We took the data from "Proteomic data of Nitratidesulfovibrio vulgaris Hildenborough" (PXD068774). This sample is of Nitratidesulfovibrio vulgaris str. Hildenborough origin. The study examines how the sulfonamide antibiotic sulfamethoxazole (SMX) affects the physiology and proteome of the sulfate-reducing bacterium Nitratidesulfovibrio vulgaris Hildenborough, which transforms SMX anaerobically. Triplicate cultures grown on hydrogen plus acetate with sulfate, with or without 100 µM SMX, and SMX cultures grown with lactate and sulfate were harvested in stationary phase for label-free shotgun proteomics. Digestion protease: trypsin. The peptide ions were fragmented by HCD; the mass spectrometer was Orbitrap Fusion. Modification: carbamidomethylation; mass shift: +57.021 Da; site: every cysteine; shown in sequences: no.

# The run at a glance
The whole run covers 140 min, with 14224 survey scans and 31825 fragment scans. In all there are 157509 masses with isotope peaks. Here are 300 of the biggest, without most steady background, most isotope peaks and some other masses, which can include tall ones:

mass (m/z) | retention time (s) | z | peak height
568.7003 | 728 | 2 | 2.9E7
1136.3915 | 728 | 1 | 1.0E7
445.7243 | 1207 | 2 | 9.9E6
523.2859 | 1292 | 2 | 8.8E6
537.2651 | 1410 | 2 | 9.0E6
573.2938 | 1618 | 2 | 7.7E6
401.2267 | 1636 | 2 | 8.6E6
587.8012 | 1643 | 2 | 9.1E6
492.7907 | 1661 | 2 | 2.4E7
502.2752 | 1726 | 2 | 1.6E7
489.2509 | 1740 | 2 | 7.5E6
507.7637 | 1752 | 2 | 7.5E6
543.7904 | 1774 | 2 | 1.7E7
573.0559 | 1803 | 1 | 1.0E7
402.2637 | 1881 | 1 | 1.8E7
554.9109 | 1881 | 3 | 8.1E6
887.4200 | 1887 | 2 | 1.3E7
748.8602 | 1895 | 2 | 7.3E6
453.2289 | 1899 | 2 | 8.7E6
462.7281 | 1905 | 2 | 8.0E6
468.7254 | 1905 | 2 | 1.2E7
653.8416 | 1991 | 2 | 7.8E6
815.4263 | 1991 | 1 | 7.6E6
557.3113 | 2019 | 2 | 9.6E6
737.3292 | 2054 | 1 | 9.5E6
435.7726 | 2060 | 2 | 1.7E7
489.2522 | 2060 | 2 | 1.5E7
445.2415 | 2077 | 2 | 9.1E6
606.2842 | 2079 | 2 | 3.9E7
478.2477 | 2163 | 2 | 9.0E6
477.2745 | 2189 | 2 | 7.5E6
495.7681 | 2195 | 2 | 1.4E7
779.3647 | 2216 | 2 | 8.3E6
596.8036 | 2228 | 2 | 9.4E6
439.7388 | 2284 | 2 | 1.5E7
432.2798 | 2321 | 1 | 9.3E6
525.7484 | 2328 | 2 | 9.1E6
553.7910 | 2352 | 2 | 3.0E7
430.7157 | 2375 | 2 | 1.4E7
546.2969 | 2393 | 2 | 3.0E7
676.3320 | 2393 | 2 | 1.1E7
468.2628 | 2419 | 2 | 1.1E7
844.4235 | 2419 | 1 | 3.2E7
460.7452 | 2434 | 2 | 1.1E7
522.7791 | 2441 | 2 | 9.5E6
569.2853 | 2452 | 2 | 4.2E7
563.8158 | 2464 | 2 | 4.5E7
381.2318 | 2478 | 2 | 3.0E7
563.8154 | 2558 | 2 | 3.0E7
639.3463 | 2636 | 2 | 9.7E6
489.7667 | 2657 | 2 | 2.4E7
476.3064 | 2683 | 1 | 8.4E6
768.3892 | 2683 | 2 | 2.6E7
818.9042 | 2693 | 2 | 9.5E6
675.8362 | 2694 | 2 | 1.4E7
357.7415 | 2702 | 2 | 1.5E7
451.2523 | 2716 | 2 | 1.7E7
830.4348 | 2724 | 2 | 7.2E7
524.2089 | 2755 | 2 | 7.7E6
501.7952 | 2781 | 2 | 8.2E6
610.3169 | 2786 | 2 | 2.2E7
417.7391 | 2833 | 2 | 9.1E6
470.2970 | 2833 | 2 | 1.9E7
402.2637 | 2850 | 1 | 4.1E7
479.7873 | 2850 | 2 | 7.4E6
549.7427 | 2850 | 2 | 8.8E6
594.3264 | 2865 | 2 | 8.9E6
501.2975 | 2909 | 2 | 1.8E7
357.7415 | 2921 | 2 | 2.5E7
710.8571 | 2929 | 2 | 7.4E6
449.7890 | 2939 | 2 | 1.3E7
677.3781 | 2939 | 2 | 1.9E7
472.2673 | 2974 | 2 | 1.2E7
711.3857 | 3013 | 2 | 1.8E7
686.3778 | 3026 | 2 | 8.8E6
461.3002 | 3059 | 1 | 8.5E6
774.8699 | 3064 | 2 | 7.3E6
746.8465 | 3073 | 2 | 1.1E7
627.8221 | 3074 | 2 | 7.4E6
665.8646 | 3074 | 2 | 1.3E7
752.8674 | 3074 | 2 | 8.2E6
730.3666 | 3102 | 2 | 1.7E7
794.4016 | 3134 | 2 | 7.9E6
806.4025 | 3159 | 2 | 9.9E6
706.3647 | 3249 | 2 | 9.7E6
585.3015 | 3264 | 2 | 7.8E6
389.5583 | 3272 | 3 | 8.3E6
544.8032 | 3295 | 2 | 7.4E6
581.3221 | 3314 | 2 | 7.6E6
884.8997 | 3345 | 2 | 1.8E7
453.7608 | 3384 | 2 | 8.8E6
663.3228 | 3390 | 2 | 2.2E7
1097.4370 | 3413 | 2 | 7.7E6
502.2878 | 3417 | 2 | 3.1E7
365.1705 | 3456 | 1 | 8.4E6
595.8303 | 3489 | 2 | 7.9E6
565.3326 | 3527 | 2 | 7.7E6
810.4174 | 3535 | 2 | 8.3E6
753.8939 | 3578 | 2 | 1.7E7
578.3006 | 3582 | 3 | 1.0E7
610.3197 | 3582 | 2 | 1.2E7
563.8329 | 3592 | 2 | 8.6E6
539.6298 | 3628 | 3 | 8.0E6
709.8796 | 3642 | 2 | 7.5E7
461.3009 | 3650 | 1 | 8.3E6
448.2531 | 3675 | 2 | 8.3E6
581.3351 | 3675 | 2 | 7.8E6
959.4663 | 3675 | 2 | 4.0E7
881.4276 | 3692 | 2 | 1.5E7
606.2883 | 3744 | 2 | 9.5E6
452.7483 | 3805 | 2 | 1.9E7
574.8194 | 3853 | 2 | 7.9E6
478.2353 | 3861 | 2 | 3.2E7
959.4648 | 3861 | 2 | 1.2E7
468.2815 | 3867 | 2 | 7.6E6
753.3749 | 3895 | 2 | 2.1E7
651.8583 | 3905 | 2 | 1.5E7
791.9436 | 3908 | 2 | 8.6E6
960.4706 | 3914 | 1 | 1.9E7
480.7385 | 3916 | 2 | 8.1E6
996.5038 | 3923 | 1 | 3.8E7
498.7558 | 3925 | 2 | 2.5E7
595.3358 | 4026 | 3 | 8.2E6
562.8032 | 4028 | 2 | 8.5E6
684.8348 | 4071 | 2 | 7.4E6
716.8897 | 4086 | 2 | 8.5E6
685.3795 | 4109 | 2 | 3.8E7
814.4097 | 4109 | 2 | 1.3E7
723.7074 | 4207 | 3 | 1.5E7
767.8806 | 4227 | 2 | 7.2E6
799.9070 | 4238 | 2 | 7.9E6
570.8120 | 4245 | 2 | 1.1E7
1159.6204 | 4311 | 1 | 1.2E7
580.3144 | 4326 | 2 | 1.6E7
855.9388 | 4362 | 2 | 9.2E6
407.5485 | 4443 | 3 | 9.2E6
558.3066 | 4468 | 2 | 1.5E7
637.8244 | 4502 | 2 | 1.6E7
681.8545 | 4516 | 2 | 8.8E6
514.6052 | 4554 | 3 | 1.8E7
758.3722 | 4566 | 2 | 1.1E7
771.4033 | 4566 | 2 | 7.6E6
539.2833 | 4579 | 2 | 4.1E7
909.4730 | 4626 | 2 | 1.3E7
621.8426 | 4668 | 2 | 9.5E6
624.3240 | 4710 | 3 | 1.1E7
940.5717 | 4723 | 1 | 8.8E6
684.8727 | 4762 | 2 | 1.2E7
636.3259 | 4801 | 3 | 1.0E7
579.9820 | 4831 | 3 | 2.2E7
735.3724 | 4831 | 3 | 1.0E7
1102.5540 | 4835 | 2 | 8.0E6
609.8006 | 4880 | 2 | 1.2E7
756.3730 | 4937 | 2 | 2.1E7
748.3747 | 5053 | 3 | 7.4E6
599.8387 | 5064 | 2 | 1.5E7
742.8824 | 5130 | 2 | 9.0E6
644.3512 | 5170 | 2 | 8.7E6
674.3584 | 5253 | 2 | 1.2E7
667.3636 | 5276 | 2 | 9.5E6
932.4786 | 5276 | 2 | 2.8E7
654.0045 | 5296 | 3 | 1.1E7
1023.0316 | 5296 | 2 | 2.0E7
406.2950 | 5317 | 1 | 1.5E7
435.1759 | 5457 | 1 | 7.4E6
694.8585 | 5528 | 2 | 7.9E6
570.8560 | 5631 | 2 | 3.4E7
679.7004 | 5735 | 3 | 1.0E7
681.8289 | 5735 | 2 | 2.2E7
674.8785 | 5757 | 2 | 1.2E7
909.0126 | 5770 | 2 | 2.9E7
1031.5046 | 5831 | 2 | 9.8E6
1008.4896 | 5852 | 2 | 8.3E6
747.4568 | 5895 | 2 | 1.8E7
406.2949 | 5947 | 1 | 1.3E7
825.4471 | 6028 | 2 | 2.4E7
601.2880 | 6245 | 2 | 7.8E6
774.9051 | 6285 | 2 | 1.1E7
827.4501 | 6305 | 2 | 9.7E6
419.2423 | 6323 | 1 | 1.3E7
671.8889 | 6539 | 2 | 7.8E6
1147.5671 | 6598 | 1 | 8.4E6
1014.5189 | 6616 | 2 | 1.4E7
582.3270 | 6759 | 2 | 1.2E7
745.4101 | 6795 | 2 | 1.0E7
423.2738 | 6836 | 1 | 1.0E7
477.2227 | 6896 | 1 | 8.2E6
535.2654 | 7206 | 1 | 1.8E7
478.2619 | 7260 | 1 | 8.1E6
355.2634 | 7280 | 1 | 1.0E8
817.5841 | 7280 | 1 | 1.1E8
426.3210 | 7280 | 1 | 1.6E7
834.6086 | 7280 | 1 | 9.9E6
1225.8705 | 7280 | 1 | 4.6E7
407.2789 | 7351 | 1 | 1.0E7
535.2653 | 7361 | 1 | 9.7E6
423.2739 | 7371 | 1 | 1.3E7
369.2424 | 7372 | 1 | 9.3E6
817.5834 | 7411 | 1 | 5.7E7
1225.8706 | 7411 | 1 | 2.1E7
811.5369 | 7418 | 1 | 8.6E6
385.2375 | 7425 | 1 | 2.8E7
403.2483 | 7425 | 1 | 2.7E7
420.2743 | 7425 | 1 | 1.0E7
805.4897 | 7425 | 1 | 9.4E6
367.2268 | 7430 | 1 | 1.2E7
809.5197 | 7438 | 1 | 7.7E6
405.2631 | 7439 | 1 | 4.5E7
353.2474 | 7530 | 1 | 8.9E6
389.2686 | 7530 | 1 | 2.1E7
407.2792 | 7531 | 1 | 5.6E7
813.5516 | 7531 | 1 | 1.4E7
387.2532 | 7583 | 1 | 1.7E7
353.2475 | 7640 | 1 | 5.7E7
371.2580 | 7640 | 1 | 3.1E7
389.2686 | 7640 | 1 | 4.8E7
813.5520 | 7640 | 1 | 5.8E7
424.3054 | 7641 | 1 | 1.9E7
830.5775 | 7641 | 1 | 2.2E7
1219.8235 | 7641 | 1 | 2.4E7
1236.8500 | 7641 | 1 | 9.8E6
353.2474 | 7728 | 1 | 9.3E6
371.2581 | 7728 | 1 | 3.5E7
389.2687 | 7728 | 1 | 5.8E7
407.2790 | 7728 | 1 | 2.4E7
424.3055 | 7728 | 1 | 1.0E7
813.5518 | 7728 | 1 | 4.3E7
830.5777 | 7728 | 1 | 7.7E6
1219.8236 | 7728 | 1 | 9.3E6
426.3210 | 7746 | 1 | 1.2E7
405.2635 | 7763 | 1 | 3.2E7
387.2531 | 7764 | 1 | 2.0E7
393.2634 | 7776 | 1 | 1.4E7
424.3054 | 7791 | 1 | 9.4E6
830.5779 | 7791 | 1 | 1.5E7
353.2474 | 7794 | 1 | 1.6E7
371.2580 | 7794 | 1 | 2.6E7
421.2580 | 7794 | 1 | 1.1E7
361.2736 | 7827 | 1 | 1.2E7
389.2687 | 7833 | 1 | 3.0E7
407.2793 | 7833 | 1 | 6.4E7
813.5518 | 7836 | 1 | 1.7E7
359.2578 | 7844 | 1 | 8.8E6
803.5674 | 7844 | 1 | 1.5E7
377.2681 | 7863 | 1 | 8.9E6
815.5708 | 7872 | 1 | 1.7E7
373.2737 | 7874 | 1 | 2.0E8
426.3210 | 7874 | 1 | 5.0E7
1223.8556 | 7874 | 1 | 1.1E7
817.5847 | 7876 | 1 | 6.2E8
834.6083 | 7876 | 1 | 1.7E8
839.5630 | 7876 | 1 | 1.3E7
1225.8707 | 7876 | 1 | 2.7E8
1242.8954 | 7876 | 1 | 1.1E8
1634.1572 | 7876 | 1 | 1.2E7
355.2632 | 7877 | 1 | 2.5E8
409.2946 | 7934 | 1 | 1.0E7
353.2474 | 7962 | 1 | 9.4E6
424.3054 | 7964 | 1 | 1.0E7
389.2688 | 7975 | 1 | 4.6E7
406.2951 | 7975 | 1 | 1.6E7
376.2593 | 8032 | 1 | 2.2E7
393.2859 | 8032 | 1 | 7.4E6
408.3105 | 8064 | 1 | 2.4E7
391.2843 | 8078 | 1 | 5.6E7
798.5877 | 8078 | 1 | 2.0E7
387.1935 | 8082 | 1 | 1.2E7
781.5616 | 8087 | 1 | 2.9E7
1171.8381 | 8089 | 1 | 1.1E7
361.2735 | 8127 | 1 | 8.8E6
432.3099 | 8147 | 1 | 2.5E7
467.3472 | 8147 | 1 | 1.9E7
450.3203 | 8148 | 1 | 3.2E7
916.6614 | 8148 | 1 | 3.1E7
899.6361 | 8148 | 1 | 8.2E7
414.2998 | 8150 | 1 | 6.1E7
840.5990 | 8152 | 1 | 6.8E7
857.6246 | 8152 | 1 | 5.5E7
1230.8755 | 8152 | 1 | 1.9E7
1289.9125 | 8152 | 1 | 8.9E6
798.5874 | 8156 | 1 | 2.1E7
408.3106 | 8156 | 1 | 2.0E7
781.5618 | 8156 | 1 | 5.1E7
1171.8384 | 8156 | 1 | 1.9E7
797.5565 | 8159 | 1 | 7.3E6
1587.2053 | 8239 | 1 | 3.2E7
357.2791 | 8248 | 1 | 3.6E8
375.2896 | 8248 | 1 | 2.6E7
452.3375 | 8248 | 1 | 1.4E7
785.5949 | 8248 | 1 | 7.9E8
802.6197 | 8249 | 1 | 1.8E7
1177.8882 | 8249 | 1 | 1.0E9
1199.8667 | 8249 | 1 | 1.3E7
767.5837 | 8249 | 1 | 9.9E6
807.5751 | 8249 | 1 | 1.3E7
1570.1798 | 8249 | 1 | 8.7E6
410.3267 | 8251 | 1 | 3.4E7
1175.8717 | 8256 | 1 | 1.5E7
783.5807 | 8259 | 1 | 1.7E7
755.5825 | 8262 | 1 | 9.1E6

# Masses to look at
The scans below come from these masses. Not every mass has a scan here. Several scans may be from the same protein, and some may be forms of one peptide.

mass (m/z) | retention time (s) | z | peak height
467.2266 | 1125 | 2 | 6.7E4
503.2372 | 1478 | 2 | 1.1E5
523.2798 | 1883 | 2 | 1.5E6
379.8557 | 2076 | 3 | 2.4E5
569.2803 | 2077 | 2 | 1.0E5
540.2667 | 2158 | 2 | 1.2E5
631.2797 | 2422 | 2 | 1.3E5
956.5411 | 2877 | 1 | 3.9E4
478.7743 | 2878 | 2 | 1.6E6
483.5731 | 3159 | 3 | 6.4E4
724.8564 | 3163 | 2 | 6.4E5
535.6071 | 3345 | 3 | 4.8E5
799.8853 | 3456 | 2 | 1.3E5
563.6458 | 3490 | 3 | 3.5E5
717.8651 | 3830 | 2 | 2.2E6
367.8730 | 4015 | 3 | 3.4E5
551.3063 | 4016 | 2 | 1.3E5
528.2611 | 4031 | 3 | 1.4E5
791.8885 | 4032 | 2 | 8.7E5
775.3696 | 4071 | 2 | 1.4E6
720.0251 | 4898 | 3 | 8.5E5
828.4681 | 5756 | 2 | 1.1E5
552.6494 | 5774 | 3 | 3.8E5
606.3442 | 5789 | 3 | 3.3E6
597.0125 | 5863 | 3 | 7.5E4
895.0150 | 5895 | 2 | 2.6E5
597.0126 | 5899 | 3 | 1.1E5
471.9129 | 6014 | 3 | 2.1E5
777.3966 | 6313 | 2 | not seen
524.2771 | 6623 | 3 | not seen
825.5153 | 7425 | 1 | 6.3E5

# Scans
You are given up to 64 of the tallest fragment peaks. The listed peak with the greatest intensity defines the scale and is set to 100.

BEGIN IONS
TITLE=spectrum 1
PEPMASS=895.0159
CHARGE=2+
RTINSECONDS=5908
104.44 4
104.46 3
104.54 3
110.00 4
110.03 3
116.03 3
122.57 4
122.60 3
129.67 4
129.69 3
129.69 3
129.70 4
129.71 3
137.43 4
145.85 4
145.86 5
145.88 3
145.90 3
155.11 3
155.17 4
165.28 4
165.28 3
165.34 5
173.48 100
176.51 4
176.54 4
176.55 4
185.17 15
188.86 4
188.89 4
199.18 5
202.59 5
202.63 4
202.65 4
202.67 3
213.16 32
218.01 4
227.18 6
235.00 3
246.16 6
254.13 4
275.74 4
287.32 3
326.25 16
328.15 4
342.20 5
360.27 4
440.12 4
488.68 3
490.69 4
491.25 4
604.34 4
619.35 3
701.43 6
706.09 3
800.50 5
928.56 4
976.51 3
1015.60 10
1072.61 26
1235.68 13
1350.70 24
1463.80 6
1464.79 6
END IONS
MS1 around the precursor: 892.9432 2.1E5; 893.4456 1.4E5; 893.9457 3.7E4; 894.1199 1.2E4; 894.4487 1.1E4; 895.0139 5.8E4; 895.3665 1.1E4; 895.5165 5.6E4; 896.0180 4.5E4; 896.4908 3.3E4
Putative IDs: {"VIIIDYGSQVTQLIAR": "secure, 99%"}
Fragment matches: a2 185.17; b2 213.16; y2 246.16; b3 326.25; internal IID 342.20; y6 701.43; y7 800.50; y8 928.56; y9 1015.60; y10 1072.61; y11 1235.68; y12 1350.70; y13 1463.80

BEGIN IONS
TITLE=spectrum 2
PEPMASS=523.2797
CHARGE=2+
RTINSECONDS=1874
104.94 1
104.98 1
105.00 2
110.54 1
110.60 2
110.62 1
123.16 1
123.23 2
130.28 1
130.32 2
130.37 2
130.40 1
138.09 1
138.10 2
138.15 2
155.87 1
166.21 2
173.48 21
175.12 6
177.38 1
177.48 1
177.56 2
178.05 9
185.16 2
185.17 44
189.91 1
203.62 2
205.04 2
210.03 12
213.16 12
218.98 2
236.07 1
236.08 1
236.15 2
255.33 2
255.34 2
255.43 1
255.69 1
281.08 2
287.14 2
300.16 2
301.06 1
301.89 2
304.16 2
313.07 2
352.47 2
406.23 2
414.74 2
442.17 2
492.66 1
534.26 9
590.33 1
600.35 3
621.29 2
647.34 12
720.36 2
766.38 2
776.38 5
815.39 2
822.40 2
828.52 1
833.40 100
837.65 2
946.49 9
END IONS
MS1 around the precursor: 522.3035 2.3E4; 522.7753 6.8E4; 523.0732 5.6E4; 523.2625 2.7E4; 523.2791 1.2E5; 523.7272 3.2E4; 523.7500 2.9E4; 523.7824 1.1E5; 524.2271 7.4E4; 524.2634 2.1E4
Putative IDs: {"VIGEITEER": "secure, 99%"}
Fragment matches: y1 175.12; a2 185.17; b2 213.16; y2-NH3 287.14; internal IGE 300.16; y2 304.16; y4 534.26; y5 647.34; y6 776.38; y7-H2O 815.39; y7 833.40; y8 946.49

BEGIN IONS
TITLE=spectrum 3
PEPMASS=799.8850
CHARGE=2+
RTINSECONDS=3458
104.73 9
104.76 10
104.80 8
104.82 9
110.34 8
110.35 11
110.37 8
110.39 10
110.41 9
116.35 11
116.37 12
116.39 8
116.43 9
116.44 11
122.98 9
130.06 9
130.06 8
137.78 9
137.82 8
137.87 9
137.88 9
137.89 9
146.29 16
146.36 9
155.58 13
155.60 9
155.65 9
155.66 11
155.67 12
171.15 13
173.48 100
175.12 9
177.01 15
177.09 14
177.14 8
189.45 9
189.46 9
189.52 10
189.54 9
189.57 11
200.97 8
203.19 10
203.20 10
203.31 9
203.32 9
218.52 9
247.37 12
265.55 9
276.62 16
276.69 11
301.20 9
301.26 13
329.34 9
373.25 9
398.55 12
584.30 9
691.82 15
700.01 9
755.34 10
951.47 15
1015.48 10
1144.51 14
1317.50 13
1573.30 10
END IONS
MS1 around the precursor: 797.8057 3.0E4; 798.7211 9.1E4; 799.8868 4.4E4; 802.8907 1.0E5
Putative IDs: {"VVQQELM[+15.9949]SSGWYR": "probable, 90%"}
Fragment matches: a2 171.15; y1 175.12; b5 584.30; y11-H2O^2+ 691.82; y6 755.34; y8-CH4SO 951.47; y8 1015.48; y9 1144.51

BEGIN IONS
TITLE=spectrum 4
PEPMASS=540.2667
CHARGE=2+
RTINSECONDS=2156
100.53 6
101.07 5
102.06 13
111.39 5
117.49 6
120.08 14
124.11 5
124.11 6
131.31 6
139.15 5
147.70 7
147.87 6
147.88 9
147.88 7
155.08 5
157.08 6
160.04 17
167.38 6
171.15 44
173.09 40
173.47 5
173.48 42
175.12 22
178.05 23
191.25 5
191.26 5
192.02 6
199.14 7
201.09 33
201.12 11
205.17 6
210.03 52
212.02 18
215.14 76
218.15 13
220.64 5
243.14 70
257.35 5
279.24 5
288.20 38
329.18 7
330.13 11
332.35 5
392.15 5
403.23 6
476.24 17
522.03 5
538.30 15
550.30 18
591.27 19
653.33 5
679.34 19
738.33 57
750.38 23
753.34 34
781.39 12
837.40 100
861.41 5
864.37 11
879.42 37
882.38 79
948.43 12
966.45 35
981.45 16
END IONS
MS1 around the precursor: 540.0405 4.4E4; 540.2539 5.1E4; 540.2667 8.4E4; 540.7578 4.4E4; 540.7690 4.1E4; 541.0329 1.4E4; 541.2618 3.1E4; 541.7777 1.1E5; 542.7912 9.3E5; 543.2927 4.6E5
Putative IDs: {"IEVFDEEAK": "secure, 99%"}
Fragment matches: immonium E 102.06; immonium F 120.08; y2-NH3 201.12; a2 215.14; y2 218.15; b2 243.14; y3-H2O 329.18; internal EEA 330.13; internal FDE 392.15; y4 476.24; y5 591.27; y6 738.33; y7 837.40; y8-H2O 948.43; y8 966.45

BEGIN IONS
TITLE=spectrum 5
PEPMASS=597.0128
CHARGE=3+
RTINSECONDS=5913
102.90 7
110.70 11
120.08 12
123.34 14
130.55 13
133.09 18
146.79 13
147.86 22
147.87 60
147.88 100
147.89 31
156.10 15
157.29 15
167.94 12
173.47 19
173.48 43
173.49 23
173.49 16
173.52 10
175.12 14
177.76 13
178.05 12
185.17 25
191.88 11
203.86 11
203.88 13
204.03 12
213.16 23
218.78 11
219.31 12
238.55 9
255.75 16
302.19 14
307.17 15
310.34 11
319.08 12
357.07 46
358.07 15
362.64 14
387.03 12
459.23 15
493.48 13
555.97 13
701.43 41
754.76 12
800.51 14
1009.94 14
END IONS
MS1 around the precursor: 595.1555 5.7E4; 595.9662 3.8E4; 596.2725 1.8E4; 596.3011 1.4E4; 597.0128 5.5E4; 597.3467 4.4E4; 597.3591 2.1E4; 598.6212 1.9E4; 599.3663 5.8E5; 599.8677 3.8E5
The same neutral mass as scan 1, at another charge and at about the same time. Shared peaks include that scan's b2, y6 and y7.
Putative IDs: {"VIIIDYGSQVTQLIAR": "probable, 90%"}
Fragment matches: y1 175.12; a2 185.17; b2 213.16; y6 701.43; y7 800.51

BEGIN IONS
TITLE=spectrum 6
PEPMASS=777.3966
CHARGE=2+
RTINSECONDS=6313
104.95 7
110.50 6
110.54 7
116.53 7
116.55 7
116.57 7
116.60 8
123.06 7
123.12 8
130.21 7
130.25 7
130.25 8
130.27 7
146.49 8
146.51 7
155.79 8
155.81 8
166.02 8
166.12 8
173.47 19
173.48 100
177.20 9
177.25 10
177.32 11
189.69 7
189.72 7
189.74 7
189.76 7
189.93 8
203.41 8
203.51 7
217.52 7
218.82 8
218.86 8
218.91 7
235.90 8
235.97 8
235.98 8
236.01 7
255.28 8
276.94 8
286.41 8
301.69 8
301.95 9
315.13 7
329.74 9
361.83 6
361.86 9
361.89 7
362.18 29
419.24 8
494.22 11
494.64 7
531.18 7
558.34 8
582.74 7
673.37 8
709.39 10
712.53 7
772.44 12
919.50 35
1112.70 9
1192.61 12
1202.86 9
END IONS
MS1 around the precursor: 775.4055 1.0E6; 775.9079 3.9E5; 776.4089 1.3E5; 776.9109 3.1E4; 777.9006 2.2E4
Putative IDs: {"[-17.0265]-QLHCIFVDNGVLR": "probable, 90%"}
Fragment matches: b3 362.18; y5 558.34; y6 673.37; y7 772.44; y8 919.50; y10 1192.61

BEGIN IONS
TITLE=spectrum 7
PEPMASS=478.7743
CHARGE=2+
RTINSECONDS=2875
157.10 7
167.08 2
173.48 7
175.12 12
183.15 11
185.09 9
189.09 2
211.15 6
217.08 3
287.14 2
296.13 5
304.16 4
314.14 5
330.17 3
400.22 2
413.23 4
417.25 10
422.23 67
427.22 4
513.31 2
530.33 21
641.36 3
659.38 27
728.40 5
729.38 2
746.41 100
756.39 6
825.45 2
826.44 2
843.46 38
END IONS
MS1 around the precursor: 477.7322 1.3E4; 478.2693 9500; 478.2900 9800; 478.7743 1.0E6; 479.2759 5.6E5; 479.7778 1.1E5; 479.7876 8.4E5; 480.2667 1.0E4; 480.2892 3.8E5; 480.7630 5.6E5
Putative IDs: {"LPSELLER": "secure, 99%"}
Fragment matches: internal PS-CO 157.10; internal PS-H2O 167.08; y1 175.12; a2 183.15; internal PS 185.09; internal SE-CO 189.09; b2 211.15; internal SE 217.08; y2-NH3 287.14; internal PSE-H2O 296.13; y2 304.16; internal PSE 314.14; internal SEL 330.17; y3-NH3 400.22; y7-H2O^2+ 413.23; y3 417.25; y7^2+ 422.23; b4 427.22; y4 530.33; y5-H2O 641.36; y5 659.38; y6-H2O 728.40; y6-NH3 729.38; y6 746.41; y7-H2O 825.45; y7 843.46

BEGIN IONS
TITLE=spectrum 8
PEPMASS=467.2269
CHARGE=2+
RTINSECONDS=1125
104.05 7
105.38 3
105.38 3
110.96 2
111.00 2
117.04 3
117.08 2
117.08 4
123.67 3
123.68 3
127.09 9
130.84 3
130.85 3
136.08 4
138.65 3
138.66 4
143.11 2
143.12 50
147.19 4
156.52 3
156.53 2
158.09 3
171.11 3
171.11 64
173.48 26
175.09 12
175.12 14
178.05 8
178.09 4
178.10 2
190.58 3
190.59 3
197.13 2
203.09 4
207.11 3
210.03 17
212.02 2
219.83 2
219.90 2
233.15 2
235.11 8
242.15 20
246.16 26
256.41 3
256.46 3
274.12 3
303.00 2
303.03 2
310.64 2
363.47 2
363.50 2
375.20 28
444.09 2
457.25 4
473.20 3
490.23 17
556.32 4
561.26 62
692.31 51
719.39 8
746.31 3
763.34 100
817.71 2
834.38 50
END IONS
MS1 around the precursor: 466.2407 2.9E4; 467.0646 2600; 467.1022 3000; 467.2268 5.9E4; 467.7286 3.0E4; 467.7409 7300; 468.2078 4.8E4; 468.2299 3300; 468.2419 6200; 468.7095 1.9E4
Putative IDs: {"VAAMADEAR": "secure, 99%"}
Fragment matches: immonium M 104.05; a2 143.12; y1-NH3 158.09; b2 171.11; internal AM-CO 175.09; y1 175.12; internal AM 203.09; b3 242.15; y2 246.16; internal AAM 274.12; y3 375.20; y4-NH3 473.20; y4 490.23; y5 561.26; y6 692.31; y7-NH3 746.31; y7 763.34; y8 834.38

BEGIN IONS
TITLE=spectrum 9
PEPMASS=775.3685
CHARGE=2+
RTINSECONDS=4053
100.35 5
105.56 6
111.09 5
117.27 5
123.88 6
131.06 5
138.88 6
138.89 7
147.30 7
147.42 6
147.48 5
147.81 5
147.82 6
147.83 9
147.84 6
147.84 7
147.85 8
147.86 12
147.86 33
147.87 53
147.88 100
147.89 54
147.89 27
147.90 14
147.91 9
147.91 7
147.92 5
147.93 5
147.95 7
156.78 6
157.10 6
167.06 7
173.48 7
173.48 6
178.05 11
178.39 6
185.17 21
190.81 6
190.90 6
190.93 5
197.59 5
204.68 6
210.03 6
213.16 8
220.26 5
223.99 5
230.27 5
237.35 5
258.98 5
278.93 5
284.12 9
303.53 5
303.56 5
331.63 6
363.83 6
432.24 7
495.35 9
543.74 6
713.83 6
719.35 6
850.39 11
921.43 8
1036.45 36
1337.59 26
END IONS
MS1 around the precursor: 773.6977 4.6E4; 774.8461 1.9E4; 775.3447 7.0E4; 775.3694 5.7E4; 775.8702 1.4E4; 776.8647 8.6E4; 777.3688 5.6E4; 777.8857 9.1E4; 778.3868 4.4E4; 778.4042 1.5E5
Putative IDs: {"IVDSVDAMTADWAR": "probable, 90%"}
Fragment matches: a2 185.17; b2 213.16; y3 432.24; y6 719.35; y7 850.39; y8 921.43; y9 1036.45; y12 1337.59

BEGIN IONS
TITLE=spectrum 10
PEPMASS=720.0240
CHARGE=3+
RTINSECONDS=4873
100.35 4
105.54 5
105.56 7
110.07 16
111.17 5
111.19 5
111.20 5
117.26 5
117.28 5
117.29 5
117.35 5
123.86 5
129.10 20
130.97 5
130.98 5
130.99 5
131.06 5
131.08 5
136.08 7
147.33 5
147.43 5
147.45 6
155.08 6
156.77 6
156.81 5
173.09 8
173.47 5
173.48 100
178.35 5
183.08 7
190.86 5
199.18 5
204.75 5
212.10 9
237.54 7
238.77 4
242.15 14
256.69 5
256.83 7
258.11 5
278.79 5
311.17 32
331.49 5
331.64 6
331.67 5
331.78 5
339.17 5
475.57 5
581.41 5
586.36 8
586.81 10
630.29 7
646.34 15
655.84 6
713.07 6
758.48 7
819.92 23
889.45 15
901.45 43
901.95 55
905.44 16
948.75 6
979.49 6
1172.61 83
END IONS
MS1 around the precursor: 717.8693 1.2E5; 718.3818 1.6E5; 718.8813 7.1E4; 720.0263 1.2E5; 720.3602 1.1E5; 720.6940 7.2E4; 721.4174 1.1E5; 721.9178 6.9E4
Putative IDs: {"EAGVYSEIHPCIVTAEQVR": "probable, 90%"}
Fragment matches: immonium H 110.07; immonium Y 136.08; a2 173.09; b2-H2O 183.08; b3 258.11; b4-H2O 339.17; y10^2+ 586.81; y11-H2O^2+ 646.34; y14^2+ 819.92; y15^2+ 901.45; y15^2+ isotope 901.95; y17^2+ 979.49; y10 1172.61

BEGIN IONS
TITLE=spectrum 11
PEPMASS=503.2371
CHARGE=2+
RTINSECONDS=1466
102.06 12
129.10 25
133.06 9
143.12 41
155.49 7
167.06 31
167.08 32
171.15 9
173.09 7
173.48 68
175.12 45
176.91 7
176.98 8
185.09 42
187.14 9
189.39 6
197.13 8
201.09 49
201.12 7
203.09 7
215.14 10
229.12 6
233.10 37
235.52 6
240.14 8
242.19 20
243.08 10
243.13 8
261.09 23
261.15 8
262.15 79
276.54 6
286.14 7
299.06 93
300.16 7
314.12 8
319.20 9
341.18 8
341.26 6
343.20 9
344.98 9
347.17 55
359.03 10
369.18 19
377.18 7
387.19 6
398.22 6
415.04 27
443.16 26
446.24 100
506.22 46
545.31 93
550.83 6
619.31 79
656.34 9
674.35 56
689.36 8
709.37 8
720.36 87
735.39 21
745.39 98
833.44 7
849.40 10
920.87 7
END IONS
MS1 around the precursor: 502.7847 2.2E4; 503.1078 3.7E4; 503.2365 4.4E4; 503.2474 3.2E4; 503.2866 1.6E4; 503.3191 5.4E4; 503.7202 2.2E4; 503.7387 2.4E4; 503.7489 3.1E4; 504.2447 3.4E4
Putative IDs: {"EMAEVVGDR": "secure, 99%"}
Fragment matches: a1 102.06; y1 175.12; a2 233.10; b2-H2O 243.08; b2 261.09; internal AEV 300.16; b3-H2O 314.12; y3 347.17; b4-H2O 443.16; y4 446.24; y5 545.31; y6-H2O 656.34; y6 674.35; y7 745.39
Likely also present: GDLTLEDSR (2+), giving y2 262.15; b3 286.14; y3 377.18; b4 387.19; y4 506.22; y5 619.31; y6 720.36; y7 833.44

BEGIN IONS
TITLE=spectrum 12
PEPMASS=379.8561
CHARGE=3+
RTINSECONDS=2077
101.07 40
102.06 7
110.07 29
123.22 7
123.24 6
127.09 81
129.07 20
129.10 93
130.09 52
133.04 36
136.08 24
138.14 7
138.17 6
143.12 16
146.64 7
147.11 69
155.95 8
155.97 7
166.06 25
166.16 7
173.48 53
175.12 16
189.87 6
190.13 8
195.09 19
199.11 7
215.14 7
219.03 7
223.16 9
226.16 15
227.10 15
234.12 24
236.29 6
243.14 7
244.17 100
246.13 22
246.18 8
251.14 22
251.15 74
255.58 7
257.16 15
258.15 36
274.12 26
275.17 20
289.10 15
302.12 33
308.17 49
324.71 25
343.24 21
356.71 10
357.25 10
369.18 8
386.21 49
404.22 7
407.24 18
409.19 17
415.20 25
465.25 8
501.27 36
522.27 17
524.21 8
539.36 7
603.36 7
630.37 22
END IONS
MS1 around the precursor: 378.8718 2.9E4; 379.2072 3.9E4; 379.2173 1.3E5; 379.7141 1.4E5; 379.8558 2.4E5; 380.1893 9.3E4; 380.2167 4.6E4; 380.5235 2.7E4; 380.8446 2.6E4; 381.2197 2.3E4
Putative IDs: {"LHGVDDPEQK": "secure, 99%"}
Fragment matches: immonium Q 101.07; immonium E 102.06; immonium H 110.07; y1-H2O 129.10; y1-NH3 130.09; y1 147.11; a2 223.16; y4^2+ 251.14; b2 251.15; y2-H2O 257.16; y2-NH3 258.15; y2 275.17; b3 308.17; y3-H2O 386.21; y3 404.22; b4 407.24; internal HGVD 409.19; y4 501.27; b5 522.27

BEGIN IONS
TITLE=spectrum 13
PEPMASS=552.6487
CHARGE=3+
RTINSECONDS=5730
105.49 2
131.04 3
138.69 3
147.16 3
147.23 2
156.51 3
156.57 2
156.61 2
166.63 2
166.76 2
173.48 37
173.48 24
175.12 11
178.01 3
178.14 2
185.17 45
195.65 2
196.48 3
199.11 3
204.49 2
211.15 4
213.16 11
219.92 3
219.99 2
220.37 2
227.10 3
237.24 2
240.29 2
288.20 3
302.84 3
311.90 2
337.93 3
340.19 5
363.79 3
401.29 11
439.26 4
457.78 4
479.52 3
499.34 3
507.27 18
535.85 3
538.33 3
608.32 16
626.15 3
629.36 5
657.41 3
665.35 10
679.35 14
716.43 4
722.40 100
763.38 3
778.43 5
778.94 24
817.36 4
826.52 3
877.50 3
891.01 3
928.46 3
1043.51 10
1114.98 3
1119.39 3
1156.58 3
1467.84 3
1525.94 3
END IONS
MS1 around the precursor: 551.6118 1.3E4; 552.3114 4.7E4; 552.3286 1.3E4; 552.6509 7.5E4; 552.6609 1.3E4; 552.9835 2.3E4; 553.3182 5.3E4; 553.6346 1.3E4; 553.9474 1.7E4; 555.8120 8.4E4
Putative IDs: {"VIGEITEERLDILR": "secure, 99%"}
Fragment matches: y1 175.12; a2 185.17; b2 213.16; y2 288.20; y3 401.29; y7^2+ 457.78; y10^2+ 629.36; y12^2+ 722.40; y13^2+ 778.94
Likely also present: VLPEPLEVVATGGFAR (3+), giving b4 439.26; y5 507.27; y6 608.32; y7 679.35; y8 778.43; b8 877.50

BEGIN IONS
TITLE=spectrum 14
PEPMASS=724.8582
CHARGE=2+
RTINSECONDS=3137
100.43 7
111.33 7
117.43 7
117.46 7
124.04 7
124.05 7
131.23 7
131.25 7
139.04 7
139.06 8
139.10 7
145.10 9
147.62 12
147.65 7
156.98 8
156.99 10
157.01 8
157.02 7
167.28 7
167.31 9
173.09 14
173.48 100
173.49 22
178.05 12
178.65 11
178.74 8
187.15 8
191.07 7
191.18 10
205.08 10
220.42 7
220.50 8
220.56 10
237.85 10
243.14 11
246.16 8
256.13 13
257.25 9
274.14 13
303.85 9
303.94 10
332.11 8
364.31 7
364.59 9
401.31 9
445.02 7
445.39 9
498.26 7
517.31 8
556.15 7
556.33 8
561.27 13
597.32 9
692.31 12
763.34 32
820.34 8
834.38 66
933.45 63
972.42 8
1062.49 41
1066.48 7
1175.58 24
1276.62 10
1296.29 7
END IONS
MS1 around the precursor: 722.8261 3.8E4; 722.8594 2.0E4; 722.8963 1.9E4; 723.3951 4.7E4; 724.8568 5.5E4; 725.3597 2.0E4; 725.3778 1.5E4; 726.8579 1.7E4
Against scan 8, the neutral mass is about 515.26 Da heavier. Recurring here: that scan's y2, y5, y6, y7 and y8.
Putative IDs: {"TATLEVAAMADEAR": "secure, 99%"}
Fragment matches: a2 145.10; b2 173.09; y2 246.16; b3-H2O 256.13; b3 274.14; b5-H2O 498.26; y5 561.27; b6-H2O 597.32; y6 692.31; y7 763.34; y8 834.38; y9 933.45; y10 1062.49; y11 1175.58; y12 1276.62

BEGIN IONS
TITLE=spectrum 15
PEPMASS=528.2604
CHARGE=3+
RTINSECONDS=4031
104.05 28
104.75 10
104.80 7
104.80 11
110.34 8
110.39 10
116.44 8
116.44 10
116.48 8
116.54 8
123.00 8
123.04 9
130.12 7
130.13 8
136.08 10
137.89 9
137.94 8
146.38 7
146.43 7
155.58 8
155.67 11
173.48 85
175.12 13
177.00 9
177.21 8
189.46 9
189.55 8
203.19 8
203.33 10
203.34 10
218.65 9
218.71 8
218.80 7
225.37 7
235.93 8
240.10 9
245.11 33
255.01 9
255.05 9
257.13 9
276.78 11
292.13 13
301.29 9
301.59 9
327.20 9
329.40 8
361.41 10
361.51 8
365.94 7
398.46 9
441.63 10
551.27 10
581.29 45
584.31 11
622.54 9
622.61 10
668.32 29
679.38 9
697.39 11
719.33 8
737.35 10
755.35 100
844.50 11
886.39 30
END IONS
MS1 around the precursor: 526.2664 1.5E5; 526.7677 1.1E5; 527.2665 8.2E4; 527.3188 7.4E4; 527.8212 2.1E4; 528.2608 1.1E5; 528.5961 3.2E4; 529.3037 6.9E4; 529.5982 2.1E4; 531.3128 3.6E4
Compared with scan 3, the neutral mass is about 16.00 Da lighter. The peaks in common include that scan's b5, y1 and y6.
Putative IDs: {"VVQQELMSSGWYR": "secure, 99%"}
Fragment matches: immonium M 104.05; immonium Y 136.08; y1 175.12; b3 327.20; y4 581.29; b5 584.31; y5 668.32; b6-H2O 679.38; b6 697.39; y6 755.35; y7 886.39

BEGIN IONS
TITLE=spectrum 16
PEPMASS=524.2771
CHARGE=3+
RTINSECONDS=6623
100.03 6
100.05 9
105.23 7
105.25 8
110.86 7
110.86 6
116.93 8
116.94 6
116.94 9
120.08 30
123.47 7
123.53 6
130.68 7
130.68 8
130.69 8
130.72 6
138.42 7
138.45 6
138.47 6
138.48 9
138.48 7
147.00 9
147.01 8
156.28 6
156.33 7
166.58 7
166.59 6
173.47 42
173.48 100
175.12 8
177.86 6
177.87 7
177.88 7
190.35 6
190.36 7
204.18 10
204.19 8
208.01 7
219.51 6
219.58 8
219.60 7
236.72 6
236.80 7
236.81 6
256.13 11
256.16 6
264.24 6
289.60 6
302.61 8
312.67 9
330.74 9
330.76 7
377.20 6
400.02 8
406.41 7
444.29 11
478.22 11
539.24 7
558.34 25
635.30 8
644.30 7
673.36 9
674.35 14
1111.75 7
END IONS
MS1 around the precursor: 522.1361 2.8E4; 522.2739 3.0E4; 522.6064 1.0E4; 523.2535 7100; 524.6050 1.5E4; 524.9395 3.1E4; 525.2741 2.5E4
Putative IDs: {"QLHCIFVDNGVLR": "probable, 90%"}
Fragment matches: immonium F 120.08; y1 175.12; y4 444.29; b4 539.24; y5 558.34; b5-NH3 635.30; y6 673.36

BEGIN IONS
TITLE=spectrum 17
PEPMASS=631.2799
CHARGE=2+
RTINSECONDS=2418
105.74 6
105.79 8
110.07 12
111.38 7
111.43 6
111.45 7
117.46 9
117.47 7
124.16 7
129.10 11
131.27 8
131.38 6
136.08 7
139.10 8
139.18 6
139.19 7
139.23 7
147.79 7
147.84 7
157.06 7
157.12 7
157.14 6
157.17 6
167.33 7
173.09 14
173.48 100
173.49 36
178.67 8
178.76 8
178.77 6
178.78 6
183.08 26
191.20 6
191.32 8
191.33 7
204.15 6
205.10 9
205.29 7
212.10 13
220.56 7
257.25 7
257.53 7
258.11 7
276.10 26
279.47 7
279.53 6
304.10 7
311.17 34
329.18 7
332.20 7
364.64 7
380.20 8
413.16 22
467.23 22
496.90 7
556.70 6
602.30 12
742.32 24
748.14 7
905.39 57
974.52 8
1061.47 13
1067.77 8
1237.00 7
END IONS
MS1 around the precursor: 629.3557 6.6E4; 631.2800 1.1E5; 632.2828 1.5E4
Putative IDs: {"EAGVYSEIHPC": "secure, 99%"}
Fragment matches: immonium H 110.07; immonium Y 136.08; a2 173.09; b2-H2O 183.08; b3 258.11; y2 276.10; y3 413.16; internal SEIH 467.23; y6 742.32; y7 905.39; y9 1061.47

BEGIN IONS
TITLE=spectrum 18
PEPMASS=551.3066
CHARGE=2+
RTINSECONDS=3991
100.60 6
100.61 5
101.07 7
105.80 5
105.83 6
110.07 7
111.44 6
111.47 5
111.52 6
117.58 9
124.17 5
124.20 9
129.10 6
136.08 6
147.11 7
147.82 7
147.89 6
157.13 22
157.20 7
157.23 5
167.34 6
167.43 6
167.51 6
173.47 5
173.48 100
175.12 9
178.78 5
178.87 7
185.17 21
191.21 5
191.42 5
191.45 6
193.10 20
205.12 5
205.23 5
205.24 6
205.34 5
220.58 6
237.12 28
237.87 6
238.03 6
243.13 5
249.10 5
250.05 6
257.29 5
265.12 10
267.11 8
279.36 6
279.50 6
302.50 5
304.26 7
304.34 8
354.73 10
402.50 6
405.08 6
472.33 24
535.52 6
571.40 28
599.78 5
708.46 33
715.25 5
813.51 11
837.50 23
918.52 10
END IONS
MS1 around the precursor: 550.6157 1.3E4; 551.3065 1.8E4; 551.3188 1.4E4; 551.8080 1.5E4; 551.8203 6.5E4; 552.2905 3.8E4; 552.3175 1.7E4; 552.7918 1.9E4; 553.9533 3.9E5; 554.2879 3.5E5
Putative IDs: {"TYEHVIALR": "secure, 99%"}
Fragment matches: immonium H 110.07; immonium Y 136.08; y1 175.12; a2 237.12; b2 265.12; y6^2+ 354.73; y4 472.33; y5 571.40; y6 708.46; y7 837.50

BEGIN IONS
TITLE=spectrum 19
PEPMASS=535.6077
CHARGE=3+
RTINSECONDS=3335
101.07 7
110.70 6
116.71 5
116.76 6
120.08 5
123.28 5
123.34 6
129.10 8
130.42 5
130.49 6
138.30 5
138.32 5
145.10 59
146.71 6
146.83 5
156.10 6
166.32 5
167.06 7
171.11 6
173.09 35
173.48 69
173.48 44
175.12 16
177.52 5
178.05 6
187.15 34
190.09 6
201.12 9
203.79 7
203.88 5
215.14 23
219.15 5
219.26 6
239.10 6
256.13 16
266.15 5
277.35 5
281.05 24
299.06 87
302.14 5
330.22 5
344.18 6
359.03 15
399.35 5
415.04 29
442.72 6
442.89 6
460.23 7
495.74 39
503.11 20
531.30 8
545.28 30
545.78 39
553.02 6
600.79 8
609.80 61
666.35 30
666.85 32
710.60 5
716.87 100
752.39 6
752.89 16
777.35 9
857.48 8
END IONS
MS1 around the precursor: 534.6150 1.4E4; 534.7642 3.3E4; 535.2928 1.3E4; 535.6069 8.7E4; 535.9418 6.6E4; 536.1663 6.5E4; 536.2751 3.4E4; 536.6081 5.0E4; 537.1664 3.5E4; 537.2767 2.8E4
Putative IDs: {"TATLEVAAMADEARR": "secure, 99%"}
Fragment matches: a2 145.10; b2 173.09; y1 175.12; b3-H2O 256.13; y4^2+ 266.15; internal TLE 344.18; y8^2+ 460.23; y9^2+ 495.74; y4 531.30; y10^2+ 545.28; y10^2+ isotope 545.78; y11-H2O^2+ 600.79; y11^2+ 609.80; y12^2+ 666.35; y12^2+ isotope 666.85; y13^2+ 716.87; y14^2+ 752.39

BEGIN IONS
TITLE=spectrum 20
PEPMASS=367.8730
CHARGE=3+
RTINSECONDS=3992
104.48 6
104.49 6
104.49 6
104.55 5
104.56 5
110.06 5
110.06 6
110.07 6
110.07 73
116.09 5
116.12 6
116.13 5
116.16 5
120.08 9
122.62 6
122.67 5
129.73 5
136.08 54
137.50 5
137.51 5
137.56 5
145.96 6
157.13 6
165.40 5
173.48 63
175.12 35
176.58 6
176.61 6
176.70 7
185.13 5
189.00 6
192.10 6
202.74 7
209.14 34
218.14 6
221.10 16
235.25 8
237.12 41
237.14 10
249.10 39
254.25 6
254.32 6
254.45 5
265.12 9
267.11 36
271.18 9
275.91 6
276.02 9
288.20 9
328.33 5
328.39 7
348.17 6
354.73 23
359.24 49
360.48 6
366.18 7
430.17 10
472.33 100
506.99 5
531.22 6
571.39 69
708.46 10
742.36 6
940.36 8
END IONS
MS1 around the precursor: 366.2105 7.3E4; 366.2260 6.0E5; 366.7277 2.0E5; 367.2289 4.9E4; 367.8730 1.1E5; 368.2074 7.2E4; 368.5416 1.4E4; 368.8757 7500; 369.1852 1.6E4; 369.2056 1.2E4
Same neutral mass as scan 18, at another charge and at about the same time. Recurring here: scan 18's b2, y1, y4, y5, y6 and y6^2+.
Putative IDs: {"TYEHVIALR": "secure, 99%"}
Fragment matches: immonium H 110.07; immonium Y 136.08; internal IA-CO 157.13; y1 175.12; internal IA 185.13; internal HV-CO 209.14; a2 237.12; internal HV 237.14; internal EH-H2O 249.10; b2 265.12; internal EH 267.11; y2-NH3 271.18; y2 288.20; internal EHV-H2O 348.17; y6^2+ 354.73; y3 359.24; internal EHV 366.18; internal YEH 430.17; y4 472.33; b4 531.22; y5 571.39; y6 708.46

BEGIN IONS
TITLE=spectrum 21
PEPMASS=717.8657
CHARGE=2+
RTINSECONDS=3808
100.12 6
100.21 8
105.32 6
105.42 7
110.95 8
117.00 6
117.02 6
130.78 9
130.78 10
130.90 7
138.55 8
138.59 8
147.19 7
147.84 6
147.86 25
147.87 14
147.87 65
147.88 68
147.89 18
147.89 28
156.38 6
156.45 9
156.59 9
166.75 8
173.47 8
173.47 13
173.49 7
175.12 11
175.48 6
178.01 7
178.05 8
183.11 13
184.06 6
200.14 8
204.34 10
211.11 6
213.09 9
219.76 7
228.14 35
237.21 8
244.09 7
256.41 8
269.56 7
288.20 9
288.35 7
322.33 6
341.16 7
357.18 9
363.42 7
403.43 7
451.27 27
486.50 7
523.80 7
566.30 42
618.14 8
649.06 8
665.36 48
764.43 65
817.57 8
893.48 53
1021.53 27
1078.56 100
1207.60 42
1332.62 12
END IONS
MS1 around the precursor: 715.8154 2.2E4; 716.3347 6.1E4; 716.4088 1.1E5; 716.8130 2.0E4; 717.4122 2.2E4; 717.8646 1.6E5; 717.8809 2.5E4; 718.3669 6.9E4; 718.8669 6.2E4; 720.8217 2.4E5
Putative IDs: {"LNEGQEVVDYLR": "secure, 99%"}
Fragment matches: y1 175.12; a2 200.14; b2-NH3 211.11; b2 228.14; internal NE 244.09; y2 288.20; b3 357.18; y3 451.27; y4 566.30; y5 665.36; y6 764.43; y7 893.48; y8 1021.53; y9 1078.56; y10 1207.60

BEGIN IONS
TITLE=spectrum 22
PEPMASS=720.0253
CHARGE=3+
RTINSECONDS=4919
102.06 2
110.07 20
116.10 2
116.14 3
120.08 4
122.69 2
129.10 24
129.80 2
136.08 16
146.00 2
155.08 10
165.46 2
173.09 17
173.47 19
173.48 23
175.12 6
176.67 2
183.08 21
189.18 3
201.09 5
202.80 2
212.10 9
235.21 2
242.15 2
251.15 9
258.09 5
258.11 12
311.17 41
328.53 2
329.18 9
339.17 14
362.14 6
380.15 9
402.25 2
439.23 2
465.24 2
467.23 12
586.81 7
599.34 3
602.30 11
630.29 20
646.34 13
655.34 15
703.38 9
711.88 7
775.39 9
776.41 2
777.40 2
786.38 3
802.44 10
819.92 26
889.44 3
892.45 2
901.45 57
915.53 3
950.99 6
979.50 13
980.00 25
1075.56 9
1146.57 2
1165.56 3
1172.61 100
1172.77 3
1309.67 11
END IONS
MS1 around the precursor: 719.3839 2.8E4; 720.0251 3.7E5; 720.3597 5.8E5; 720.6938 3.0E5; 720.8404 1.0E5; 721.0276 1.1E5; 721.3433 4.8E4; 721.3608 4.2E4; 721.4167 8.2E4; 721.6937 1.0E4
The same precursor as scan 10. Shared peaks include that scan's b3, y10, y10^2+, y14^2+, y15^2+ and y17^2+.
Putative IDs: {"EAGVYSEIHPCIVTAEQVR": "secure, 99%"}
Fragment matches: a1 102.06; immonium H 110.07; immonium Y 136.08; a2 173.09; y1 175.12; b2-H2O 183.08; b2 201.09; internal IH 251.15; internal PC 258.09; b3 258.11; b4-H2O 339.17; internal YSE-H2O 362.14; internal YSE 380.15; y3 402.25; internal SEIH 467.23; y10^2+ 586.81; y11-H2O^2+ 646.34; y11^2+ 655.34; y6 703.38; y12^2+ 711.88; y13^2+ 776.41; y7 802.44; y14^2+ 819.92; y15-H2O^2+ 892.45; y15^2+ 901.45; y8 915.53; y16^2+ 950.99; y17^2+ 979.50; y17^2+ isotope 980.00; y9 1075.56; y10 1172.61; y11 1309.67

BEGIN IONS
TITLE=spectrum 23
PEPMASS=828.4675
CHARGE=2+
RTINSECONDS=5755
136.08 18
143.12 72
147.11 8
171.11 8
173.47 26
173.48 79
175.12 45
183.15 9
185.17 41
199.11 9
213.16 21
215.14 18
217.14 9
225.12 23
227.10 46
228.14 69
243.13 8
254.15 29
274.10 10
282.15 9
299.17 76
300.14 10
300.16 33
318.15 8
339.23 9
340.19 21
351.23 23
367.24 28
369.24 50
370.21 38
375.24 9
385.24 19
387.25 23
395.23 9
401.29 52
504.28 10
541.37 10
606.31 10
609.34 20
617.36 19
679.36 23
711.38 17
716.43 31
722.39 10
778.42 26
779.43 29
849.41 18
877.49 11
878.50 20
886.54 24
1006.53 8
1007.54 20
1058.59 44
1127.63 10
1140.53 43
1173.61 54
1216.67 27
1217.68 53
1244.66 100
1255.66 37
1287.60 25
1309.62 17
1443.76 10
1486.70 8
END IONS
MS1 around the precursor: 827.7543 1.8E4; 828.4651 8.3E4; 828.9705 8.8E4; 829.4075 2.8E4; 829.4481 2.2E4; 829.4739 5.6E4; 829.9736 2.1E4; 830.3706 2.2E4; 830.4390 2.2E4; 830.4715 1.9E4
The same neutral mass as scan 13, in a different charge state and at about the same time. Shared peaks include scan 13's b2, y1, y3 and y12^2+.
Putative IDs: {"VIGEITEERLDILR": "uncertain, 60%"}
Fragment matches: y1 175.12; a2 185.17; b2 213.16; y3 401.29; y12^2+ 722.39; b11 1255.66
Likely also present: VLPEPLEVVATGGFAR (2+), giving y7 679.36; y8 778.42; y9 877.49; y10 1006.53; y12 1216.67

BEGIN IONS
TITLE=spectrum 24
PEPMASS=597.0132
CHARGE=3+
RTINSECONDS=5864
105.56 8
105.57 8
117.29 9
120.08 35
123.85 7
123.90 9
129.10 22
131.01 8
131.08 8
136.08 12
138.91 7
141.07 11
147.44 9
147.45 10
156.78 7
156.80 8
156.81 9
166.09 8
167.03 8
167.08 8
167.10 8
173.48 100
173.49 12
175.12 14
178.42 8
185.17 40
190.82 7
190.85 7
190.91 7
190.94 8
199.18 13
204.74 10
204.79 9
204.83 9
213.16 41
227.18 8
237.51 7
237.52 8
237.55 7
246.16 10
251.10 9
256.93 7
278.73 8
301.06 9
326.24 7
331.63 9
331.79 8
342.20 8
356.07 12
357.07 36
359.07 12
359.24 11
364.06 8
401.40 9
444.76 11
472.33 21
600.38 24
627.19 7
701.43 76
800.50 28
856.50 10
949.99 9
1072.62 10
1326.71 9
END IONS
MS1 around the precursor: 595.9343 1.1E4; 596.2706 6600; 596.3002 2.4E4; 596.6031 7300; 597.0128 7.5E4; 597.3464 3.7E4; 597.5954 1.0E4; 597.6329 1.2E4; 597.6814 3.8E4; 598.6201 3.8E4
Same neutral mass as scan 1, in a different charge state. The peaks in common include that scan's b2, b3, y2, y6, y7 and y10.
Putative IDs: {"VIIIDYGSQVTQLIAR": "secure, 99%"}
Fragment matches: immonium Y 136.08; y1 175.12; a2 185.17; b2 213.16; y2 246.16; b3 326.24; internal IID 342.20; y3 359.24; y4 472.33; y5 600.38; y6 701.43; y7 800.50; y10 1072.62

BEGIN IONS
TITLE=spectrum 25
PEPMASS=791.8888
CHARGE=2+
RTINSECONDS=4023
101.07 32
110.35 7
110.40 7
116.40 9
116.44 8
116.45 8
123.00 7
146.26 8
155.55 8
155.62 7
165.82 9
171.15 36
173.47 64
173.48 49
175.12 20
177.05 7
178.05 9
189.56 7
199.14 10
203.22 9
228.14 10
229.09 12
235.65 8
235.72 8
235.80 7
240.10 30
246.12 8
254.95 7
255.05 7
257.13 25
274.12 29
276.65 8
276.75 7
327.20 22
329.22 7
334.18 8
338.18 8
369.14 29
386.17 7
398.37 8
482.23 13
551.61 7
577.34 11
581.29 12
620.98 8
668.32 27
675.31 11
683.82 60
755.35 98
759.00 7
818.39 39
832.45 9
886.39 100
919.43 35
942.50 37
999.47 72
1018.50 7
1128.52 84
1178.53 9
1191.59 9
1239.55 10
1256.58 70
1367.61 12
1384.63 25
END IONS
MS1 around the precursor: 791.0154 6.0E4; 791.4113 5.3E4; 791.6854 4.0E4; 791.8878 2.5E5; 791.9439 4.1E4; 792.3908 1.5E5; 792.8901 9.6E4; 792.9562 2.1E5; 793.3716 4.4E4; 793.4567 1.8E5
The same neutral mass as scan 15, at another charge and at about the same time. Recurring here: that scan's b3, y1, y4, y5, y6 and y7.
Putative IDs: {"VVQQELMSSGWYR": "secure, 99%"}
Fragment matches: immonium Q 101.07; a2 171.15; y1 175.12; b2 199.14; internal VQ 228.14; internal QQ 257.13; b3 327.20; y2 338.18; internal QQE 386.17; y4 581.29; y5 668.32; y11-H2O^2+ 683.82; y6 755.35; y7 886.39; y8 999.47; y9 1128.52; y10-NH3 1239.55; y10 1256.58; y11-NH3 1367.61; y11 1384.63

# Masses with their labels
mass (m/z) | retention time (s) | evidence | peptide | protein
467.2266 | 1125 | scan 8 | VAAMADEAR | guaA
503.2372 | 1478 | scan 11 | EMAEVVGDR | guaA
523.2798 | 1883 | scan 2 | VIGEITEER | guaA
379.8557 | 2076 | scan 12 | LHGVDDPEQK | guaA
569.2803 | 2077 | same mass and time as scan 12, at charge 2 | LHGVDDPEQK | guaA
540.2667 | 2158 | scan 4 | IEVFDEEAK | guaA
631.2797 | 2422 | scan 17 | EAGVYSEIHPC | guaA
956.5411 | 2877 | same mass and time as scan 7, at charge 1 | LPSELLER | guaA
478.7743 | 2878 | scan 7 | LPSELLER | guaA
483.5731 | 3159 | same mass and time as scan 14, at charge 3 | TATLEVAAMADEAR | guaA
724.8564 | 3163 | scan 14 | TATLEVAAMADEAR | guaA
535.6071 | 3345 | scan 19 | TATLEVAAMADEARR | guaA
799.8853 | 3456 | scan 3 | VVQQELM[+15.9949]SSGWYR | guaA
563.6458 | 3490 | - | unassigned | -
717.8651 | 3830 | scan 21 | LNEGQEVVDYLR | guaA
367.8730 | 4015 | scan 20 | TYEHVIALR | guaA
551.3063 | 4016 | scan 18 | TYEHVIALR | guaA
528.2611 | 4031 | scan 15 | VVQQELMSSGWYR | guaA
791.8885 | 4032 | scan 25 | VVQQELMSSGWYR | guaA
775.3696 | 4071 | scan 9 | IVDSVDAMTADWAR | guaA
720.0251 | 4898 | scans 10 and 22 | EAGVYSEIHPCIVTAEQVR | guaA
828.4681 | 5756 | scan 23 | VIGEITEERLDILR (uncertain) | guaA, if the peptide is right
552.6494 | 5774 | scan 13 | VIGEITEERLDILR | guaA
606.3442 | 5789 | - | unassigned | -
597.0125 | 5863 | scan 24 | VIIIDYGSQVTQLIAR | guaA
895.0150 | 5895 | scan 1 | VIIIDYGSQVTQLIAR | guaA
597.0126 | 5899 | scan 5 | VIIIDYGSQVTQLIAR | guaA
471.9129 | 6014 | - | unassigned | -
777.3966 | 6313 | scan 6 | [-17.0265]-QLHCIFVDNGVLR | guaA
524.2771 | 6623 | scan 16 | QLHCIFVDNGVLR | guaA
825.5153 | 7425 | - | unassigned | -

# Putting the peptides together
- Scans 1, 2, 3, 4, 5, 6, 7, 8, 9, 10, 11, 12, 13, 14, 15, 16, 17, 18, 19, 20, 21, 22, 24 and 25: 17 peptides of GMP synthase [glutamine-hydrolyzing] (guaA, Q72D86). These scans cover residues 7-22, 26-44, 151-165, 211-219, 245-269, 289-298, 307-315, 402-415, 420-432 and 455-485 of its 515 residues. Scan 23 may belong here too.